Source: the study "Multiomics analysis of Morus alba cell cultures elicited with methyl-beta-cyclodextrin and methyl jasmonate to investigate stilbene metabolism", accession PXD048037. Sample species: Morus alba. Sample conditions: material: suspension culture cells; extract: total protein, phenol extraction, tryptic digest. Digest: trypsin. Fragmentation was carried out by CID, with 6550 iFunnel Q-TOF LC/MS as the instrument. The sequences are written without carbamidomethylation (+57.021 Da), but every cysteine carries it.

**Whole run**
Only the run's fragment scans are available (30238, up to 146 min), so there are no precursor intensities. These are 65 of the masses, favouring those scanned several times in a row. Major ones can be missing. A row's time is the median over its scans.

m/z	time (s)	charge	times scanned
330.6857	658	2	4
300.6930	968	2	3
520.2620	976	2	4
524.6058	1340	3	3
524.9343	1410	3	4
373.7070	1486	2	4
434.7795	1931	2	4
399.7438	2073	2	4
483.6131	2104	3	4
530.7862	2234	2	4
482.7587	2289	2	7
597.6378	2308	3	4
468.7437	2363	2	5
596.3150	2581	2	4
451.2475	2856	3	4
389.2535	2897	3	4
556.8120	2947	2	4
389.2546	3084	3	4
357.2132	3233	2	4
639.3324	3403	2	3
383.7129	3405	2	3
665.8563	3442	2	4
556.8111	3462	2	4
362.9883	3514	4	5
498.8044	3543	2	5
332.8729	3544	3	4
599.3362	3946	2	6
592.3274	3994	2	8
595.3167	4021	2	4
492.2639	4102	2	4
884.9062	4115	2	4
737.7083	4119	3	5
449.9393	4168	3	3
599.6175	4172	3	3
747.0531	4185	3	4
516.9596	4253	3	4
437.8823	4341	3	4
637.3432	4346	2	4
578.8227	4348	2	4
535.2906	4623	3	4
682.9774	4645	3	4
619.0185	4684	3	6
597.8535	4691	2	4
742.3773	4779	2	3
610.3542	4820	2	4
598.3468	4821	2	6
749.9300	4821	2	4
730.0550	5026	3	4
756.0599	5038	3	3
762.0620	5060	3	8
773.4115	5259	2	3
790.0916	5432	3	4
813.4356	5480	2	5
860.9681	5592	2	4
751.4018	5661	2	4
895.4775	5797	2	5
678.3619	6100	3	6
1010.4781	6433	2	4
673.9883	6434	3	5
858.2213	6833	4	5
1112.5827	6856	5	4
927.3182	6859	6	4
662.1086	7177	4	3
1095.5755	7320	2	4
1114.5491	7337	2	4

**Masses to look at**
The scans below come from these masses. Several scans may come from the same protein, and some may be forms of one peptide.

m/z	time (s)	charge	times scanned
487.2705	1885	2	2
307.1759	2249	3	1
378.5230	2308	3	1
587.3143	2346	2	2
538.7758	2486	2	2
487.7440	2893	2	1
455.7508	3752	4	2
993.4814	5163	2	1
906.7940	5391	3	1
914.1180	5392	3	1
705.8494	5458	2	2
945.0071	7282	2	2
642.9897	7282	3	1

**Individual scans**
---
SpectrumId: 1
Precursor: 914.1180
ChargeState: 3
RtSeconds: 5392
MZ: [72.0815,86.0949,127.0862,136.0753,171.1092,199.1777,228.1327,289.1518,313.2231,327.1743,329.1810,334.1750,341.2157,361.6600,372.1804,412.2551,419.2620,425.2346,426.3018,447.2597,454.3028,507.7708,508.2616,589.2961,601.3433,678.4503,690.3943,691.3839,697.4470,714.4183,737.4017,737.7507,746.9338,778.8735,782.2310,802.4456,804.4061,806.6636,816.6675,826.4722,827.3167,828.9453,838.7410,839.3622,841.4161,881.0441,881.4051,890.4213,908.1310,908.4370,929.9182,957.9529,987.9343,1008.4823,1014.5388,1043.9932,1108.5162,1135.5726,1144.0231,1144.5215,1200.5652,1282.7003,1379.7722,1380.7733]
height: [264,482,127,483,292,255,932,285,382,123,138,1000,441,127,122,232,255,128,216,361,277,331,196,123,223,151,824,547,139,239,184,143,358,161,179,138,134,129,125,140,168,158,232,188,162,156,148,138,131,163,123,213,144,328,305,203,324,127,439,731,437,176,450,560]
What each peak is: 802.4456 y7; 1014.5388 y9 +PD; 507.7708 y9++; 589.2961 y10++ +Y; 957.9529 y18++; 1008.4823 y19++ +T; 1043.9932 y20++ +A; 1108.5162 y21++ +E; 1144.0231 y22++ +A; 1200.5652 y23++ +I; 228.1327 b3 +GGL; 341.2157 b4 +L; 454.3028 b5 +I; 826.4722 b9; 313.2231 a4; 908.1310 precursor-H2O+++; 908.4370 precursor-NH3+++; 329.1810 int. ATGV; 72.0815 imm(V); 86.0949 imm(L/I); 136.0753 imm(Y); 1144.5215 y22++ M+1
First choice: GGLLIAEATGVSDTAQGYPDTPGIWTK plus a sodium ion in place of a proton (+21.982 Da), site not determined (prob. 40%)
From: Putative 12-oxophytodienoate reductase 11 (L484_014299, W9S0R4, Morus notabilis), if the peptide is right

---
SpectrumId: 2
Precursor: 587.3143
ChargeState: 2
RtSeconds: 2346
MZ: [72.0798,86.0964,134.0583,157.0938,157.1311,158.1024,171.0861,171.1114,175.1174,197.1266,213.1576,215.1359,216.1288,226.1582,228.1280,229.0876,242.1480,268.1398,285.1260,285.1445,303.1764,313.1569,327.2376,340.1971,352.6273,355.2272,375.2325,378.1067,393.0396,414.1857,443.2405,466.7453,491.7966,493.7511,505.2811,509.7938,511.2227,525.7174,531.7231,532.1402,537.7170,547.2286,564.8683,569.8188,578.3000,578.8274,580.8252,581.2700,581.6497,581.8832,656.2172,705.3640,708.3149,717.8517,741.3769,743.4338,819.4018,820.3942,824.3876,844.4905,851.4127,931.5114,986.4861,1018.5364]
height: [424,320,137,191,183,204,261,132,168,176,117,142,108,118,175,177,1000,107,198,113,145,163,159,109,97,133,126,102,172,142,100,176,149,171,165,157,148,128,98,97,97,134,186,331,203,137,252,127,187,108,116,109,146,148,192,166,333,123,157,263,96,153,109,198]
What each peak is: 175.1174 y1 +R; 375.2325 y3 +SI; 705.3640 y6 +NSE; 819.4018 y7 +N; 466.7453 y8++ +I; 171.1114 b2 +GL; 242.1480 b3 +A; 355.2272 b4 +I; 986.4861 y9-NH3; 493.7511 y9-NH3++; 327.2376 a4; 578.3000 precursor-H2O++; 86.0964 imm(L/I)
First choice: GLAINNSESIR (prob. 99%)
From: Ubiquitin carboxyl-terminal hydrolase (L484_017005, W9SAC3, Morus notabilis)

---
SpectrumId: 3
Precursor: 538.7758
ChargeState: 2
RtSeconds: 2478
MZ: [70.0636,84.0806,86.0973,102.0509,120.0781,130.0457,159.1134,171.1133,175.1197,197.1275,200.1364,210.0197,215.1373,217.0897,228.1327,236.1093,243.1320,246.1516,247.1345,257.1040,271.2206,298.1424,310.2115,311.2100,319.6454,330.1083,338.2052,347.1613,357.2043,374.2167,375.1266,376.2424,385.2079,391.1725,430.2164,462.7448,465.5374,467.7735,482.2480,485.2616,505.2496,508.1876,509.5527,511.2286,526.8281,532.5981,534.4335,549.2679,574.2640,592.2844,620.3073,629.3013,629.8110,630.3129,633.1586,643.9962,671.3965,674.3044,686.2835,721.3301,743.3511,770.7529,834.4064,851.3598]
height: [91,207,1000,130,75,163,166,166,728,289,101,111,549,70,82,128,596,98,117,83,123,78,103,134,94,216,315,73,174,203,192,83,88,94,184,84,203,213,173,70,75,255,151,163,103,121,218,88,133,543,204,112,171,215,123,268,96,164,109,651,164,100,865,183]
What each peak is: 175.1197 y1 +R; 246.1516 y2 +A; 374.2167 y3 +Q; 505.2496 y4 +M; 592.2844 y5 +S; 721.3301 y6 +E; 834.4064 y7 +L; 243.1320 b2 +EL; 485.2616 b4 +LE; 338.2052 b3-H2O; 215.1373 a2; 86.0973 imm(L/I)
First choice: ELLESMQAR (prob. 99%)
From: TP53RK-binding protein (L484_027533, W9SMK9, Morus notabilis)

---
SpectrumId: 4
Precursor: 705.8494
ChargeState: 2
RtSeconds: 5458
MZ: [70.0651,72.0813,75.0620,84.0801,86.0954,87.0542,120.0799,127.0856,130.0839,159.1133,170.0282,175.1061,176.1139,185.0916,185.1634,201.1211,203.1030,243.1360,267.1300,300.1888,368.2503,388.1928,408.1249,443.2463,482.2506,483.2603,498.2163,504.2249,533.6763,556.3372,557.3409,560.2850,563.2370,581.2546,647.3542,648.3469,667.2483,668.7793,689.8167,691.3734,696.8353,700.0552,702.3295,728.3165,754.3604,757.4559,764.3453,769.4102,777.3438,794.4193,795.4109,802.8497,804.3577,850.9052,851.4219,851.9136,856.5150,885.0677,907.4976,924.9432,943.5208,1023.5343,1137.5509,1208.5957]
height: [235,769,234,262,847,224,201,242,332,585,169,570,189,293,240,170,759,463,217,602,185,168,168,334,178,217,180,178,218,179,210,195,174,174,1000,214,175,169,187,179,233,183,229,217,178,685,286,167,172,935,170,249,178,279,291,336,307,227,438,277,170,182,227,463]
What each peak is: 647.3542 y5; 794.4193 y6 +F; 907.4976 y7 +L; 1137.5509 y9 +DD; 1208.5957 y10 +A; 203.1030 b2 +TT; 764.3453 b7; 560.2850 y9-H2O++; 185.0916 b2-H2O; 175.1061 a2; 696.8353 precursor-H2O++; 70.0651 imm(P); 86.0954 imm(L/I); 120.0799 imm(F)
First choice: TTADDLFPLFDR (prob. 90%)
From: Serine/arginine-rich splicing factor 2 (L484_021576, W9RSV8, Morus notabilis)

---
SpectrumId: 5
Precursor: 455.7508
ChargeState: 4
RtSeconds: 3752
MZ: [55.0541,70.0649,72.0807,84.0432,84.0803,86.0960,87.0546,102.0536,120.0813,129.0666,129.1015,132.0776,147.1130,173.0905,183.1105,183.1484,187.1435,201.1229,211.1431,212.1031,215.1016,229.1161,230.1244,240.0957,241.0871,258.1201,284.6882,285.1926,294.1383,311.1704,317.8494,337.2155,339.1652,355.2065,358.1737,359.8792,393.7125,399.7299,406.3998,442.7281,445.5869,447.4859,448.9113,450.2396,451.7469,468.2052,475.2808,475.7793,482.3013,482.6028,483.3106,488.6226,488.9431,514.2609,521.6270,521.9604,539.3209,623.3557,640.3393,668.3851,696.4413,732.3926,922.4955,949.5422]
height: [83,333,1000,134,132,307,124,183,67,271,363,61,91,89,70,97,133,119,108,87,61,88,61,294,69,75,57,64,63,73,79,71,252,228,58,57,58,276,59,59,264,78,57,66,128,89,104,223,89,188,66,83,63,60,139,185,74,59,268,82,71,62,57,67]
What each peak is: 147.1130 y1 +K; 355.2065 y3 +HA; 640.3393 y6 +DAV; 949.5422 y9 +PIV; 475.2808 y9++; 539.3209 y10++ +K; 359.8792 y10+++; 445.5869 y12+++ +AW; 732.3926 y13++ +E; 521.6270 y14+++ +V; 129.1015 y1-H2O; 201.1229 y2-NH3; 623.3557 y11-H2O++; 240.0957 b2-H2O; 339.1652 b3-H2O; 468.2052 b4-H2O; 102.0536 a1; 183.1484 int. PI-CO; 211.1431 int. PI; 215.1016 int. VD; 229.1161 int. VE; 258.1201 int. AW; 70.0649 imm(P); 72.0807 imm(V); 84.0432 imm(E-H2O); 84.0803 imm(K-NH3); 86.0960 imm(L/I); 521.9604 y14+++ M+1
First choice: EQVEAWKPIVDAVHAK (prob. 99%)
From: Putative 12-oxophytodienoate reductase 11 (L484_014299, W9S0R4, Morus notabilis)

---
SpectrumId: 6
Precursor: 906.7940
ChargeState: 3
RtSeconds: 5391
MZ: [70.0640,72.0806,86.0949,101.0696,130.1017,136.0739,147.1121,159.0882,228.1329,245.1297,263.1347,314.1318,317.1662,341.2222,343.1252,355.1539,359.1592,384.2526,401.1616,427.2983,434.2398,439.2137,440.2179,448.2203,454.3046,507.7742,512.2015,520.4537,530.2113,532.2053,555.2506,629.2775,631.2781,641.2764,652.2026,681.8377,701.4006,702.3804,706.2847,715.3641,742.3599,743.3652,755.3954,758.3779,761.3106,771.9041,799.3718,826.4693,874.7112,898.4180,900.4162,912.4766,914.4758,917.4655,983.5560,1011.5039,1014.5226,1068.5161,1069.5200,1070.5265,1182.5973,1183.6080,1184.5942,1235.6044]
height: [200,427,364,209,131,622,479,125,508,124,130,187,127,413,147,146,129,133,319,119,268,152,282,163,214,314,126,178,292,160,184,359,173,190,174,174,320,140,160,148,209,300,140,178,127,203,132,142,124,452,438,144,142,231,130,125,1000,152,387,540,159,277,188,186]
What each peak is: 147.1121 y1 +K; 434.2398 y3 +WT; 701.4006 y6 +PGI; 917.4655 y8 +DT; 1014.5226 y9 +P; 507.7742 y9++; 681.8377 y12++ +QGY; 228.1329 b3 +GGL; 341.2222 b4 +L; 454.3046 b5 +I; 826.4693 b9; 1184.5942 b13; 314.1318 int. PDT; 359.1592 int. EATG; 70.0640 imm(P); 72.0806 imm(V); 86.0949 imm(L/I); 101.0696 imm(Q); 136.0739 imm(Y)
First choice: GGLLIAEATGVSDTAQGYPDTPGIWTK (prob. 90%)
From: Putative 12-oxophytodienoate reductase 11 (L484_014299, W9S0R4, Morus notabilis)

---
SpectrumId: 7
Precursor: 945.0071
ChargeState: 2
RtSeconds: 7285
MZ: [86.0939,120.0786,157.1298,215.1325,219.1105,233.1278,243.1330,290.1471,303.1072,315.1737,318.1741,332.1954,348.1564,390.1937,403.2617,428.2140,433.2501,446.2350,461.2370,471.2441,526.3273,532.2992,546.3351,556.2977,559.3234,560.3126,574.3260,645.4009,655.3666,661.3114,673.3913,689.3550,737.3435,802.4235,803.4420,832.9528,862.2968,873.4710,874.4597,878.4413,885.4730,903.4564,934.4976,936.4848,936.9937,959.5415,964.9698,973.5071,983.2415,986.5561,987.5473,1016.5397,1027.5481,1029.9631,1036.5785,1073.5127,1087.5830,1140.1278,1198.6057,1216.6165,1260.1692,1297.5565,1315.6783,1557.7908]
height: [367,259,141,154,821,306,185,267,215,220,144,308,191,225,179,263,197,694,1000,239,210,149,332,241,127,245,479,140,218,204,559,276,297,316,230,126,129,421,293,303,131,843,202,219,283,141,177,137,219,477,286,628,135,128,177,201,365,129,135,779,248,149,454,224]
What each peak is: 290.1471 y2 +DR; 446.2350 y4 +GV; 559.3234 y5 +I; 903.4564 y8 +TNE; 1016.5397 y9 +I; 1216.6165 y11 +EA; 1315.6783 y12 +V; 1557.7908 y14 +EI; 219.1105 b2 +FA; 332.1954 b3 +L; 461.2370 b4 +E; 574.3260 b5 +I; 673.3913 b6 +V; 802.4235 b7 +E; 873.4710 b8 +A; 986.5561 b9 +I; 1087.5830 b10 +T; 1198.6057 y11-H2O; 645.4009 a6; 936.4848 precursor-NH3++; 243.1330 int. LE; 471.2441 int. EIVE; 86.0939 imm(L/I); 120.0786 imm(F); 936.9937 precursor-NH3++ M+1
First choice: FALEIVEAITNEIGVDR (prob. 99%)
From: Putative 12-oxophytodienoate reductase 11 (L484_014299, W9S0R4, Morus notabilis)

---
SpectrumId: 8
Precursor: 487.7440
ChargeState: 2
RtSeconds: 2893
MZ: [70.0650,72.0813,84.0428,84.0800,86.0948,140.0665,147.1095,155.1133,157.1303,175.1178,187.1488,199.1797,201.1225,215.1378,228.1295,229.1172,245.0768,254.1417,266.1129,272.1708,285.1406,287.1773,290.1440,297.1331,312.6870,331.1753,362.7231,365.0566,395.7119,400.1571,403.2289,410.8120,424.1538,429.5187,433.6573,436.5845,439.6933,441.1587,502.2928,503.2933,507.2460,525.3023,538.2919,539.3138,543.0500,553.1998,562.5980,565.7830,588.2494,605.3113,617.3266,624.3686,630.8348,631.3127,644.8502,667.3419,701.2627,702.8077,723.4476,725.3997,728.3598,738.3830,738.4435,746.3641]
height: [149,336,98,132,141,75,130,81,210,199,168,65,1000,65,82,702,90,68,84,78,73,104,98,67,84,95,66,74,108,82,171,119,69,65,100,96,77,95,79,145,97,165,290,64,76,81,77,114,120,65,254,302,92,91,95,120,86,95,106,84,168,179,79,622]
What each peak is: 175.1178 y1 +R; 290.1440 y2 +D; 403.2289 y3 +I; 502.2928 y4 +V; 617.3266 y5 +D; 746.3641 y6 +E; 229.1172 b2 +DL; 728.3598 y6-H2O; 201.1225 a2; 245.0768 int. ED; 72.0813 imm(V); 84.0428 imm(E-H2O); 86.0948 imm(L/I)
First choice: DLEDVIDR (prob. 99%)
From: RNA-binding protein Luc7-like 2 (L484_005579, W9RF29, Morus notabilis)
Likely co-fragmented peptide: KVAPEVVAEYTVR/3 at m/z 487.61, with 525.3023 b5; 538.2919 y4; 624.3686 b6; 667.3419 y5

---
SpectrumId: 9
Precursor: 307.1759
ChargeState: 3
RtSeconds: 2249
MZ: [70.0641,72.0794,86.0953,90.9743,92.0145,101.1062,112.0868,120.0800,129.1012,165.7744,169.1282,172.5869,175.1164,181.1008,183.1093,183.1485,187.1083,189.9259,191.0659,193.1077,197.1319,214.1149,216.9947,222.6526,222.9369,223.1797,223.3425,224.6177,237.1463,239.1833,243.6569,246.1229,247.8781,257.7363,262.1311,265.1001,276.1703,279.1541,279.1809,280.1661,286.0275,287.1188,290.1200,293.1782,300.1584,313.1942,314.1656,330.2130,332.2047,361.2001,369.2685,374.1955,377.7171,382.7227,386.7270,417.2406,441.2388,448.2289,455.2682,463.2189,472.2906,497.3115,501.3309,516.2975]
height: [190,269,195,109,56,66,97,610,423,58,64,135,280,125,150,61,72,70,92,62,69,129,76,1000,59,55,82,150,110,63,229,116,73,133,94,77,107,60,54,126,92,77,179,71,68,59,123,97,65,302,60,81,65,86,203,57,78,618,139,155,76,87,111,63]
What each peak is: 175.1164 y1 +R; 361.2001 y2 +W; 181.1008 y2++; 448.2289 y3 +S; 224.6177 y3++; 386.7270 y6++ +KPV; 276.1703 b2 +FK; 472.2906 b4 +PV; 280.1661 b5++ +S; 172.5869 y2-NH3++; 314.1656 y5-NH3++; 377.7171 y6-H2O++; 455.2682 b4-NH3; 70.0641 imm(P); 72.0794 imm(V); 101.1062 imm(K); 112.0868 imm(R-NH3); 120.0800 imm(F)
First choice: FKPVSWR (prob. 90%)
From: NADH dehydrogenase [ubiquinone] iron-sulfur protein 1 (L484_004948, W9RU22, Morus notabilis)

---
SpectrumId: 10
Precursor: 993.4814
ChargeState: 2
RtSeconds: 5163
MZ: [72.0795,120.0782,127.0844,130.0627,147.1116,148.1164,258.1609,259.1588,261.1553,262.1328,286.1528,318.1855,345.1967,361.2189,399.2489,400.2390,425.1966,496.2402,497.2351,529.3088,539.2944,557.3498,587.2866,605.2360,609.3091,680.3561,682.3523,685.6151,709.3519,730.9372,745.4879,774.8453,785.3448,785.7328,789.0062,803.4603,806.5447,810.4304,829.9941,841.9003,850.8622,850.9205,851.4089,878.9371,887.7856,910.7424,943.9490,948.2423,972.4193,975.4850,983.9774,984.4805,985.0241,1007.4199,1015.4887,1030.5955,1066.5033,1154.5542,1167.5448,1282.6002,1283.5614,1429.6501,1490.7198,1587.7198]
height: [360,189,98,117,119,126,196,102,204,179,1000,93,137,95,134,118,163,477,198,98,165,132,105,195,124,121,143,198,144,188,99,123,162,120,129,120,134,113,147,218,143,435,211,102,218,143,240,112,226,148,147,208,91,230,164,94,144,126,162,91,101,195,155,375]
What each peak is: 147.1116 y1 +K; 425.1966 y3 +YD; 496.2402 y4 +A; 680.3561 y6 +AL; 1066.5033 y10; 1167.5448 y11 +T; 1282.6002 y12 +D; 1429.6501 y13 +F; 1587.7198 y15 +GT; 850.9205 y16++ +L; 943.9490 y17++ +W; 286.1528 b2 +VW; 1490.7198 b14; 785.3448 y15-H2O++; 841.9003 y16-H2O++; 539.2944 b5-H2O; 258.1609 a2; 984.4805 precursor-H2O++; 72.0795 imm(V); 120.0782 imm(F)
First choice: VWLGTFDTAEDAALAYDK (prob. 99%)
From: Ethylene-responsive transcription factor (L484_013140, W9S0J2, Morus notabilis)

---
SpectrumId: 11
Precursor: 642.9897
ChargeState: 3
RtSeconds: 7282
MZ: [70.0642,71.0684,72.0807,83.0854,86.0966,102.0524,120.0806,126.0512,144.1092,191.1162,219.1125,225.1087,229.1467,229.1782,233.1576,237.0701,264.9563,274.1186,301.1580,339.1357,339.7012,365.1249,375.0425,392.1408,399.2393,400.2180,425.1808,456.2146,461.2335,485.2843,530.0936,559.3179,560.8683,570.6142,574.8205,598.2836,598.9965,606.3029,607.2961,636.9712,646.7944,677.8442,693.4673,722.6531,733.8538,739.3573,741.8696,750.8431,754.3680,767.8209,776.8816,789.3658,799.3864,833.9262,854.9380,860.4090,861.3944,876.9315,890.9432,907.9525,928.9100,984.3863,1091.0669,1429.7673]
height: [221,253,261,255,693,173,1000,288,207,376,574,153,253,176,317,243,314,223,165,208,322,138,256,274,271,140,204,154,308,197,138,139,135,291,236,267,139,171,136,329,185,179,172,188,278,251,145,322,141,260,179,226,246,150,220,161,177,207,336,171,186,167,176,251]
What each peak is: no ion series assigned
First choice: none found

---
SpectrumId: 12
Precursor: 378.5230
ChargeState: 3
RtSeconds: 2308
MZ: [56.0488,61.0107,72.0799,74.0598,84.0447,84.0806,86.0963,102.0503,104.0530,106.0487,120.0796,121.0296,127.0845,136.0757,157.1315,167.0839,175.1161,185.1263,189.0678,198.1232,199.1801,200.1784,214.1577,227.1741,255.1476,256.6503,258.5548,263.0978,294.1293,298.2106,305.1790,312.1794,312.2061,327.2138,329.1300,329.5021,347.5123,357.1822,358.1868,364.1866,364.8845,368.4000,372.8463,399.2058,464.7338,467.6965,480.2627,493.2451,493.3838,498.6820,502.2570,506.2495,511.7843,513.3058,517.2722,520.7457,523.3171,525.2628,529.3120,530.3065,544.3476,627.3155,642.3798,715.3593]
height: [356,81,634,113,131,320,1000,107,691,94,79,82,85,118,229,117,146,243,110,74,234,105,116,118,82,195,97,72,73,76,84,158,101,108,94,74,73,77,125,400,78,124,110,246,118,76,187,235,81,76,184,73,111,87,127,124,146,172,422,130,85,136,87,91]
What each peak is: 175.1161 y1 +R; 312.1794 y2 +H; 399.2058 y3 +S; 256.6503 y4++ +L; 627.3155 y5 +D; 189.0678 b2 +MG; 464.7338 y7-NH3++; 493.2451 y8-NH3++; 372.8463 precursor-NH3+++; 86.0963 imm(L/I); 104.0530 imm(M); 120.0796 imm(F)
First choice: MGK[+43.0058]FDLSHR (prob. 85%)
From: Putative 12-oxophytodienoate reductase 11 (L484_014299, W9S0R4, Morus notabilis)

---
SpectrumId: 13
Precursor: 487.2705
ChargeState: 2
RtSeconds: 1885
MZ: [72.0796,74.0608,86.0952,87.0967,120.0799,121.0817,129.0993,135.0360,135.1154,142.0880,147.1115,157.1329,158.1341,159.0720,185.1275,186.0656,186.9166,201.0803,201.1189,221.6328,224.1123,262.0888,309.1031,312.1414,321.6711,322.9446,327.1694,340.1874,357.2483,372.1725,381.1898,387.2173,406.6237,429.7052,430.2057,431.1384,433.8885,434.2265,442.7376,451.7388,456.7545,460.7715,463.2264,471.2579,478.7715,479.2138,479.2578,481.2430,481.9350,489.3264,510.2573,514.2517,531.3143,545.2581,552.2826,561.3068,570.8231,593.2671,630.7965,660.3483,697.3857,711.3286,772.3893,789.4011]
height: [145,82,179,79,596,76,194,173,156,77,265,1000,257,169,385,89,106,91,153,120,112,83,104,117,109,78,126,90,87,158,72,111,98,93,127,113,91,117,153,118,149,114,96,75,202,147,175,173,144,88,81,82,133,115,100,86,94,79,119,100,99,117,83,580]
What each peak is: 147.1115 y1 +K; 531.3143 y5; 660.3483 y6 +E; 789.4011 y7 +E; 451.7388 y8++ +L; 185.1275 b2 +AL; 514.2517 b5 +EEA; 221.6328 y4-H2O++; 321.6711 y6-H2O++; 442.7376 y8-H2O++; 157.1329 a2; 372.1725 int. LEE; 86.0952 imm(L/I); 158.1341 a2 M+1
First choice: ALEEAEALK (prob. 90%)
From: RNA-binding protein Luc7-like 2 (L484_005579, W9RF29, Morus notabilis)

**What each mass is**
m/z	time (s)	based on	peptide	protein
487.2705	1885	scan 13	ALEEAEALK	RNA-binding protein Luc7-like 2 (W9RF29)
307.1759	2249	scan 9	FKPVSWR	NADH dehydrogenase [ubiquinone] iron-sulfur protein 1 (W9RU22)
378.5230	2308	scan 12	MGK[+43.0058]FDLSHR	Putative 12-oxophytodienoate reductase 11 (W9S0R4)
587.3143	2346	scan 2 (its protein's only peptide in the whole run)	GLAINNSESIR	Ubiquitin carboxyl-terminal hydrolase (W9SAC3) (rests on one peptide)
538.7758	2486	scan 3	ELLESMQAR	TP53RK-binding protein (W9SMK9)
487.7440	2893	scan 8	DLEDVIDR	RNA-binding protein Luc7-like 2 (W9RF29)
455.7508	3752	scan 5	EQVEAWKPIVDAVHAK	Putative 12-oxophytodienoate reductase 11 (W9S0R4)
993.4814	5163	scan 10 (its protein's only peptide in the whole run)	VWLGTFDTAEDAALAYDK	Ethylene-responsive transcription factor (W9S0J2) (rests on one peptide)
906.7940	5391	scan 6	GGLLIAEATGVSDTAQGYPDTPGIWTK	Putative 12-oxophytodienoate reductase 11 (W9S0R4)
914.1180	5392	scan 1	GGLLIAEATGVSDTAQGYPDTPGIWTK and a sodium ion in place of a proton (+21.982 Da), position not fixed by the fragments (only a guess)	Putative 12-oxophytodienoate reductase 11 (W9S0R4), if the peptide is right
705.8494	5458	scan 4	TTADDLFPLFDR	Serine/arginine-rich splicing factor 2 (W9RSV8)
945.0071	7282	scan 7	FALEIVEAITNEIGVDR	Putative 12-oxophytodienoate reductase 11 (W9S0R4)
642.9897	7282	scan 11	no label	-

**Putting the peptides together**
- Scans 5, 6, 7 and 12: 4 peptides of Putative 12-oxophytodienoate reductase 11 (L484_014299, W9S0R4, Morus notabilis). These scans cover residues 18-26, 57-99 and 215-231 of its 372 residues. Scan 1 may belong here too.
- Scans 8 and 13: 2 peptides of RNA-binding protein Luc7-like 2 (L484_005579, W9RF29, Morus notabilis). These scans cover residues 96-103 and 248-256 of its 473 residues.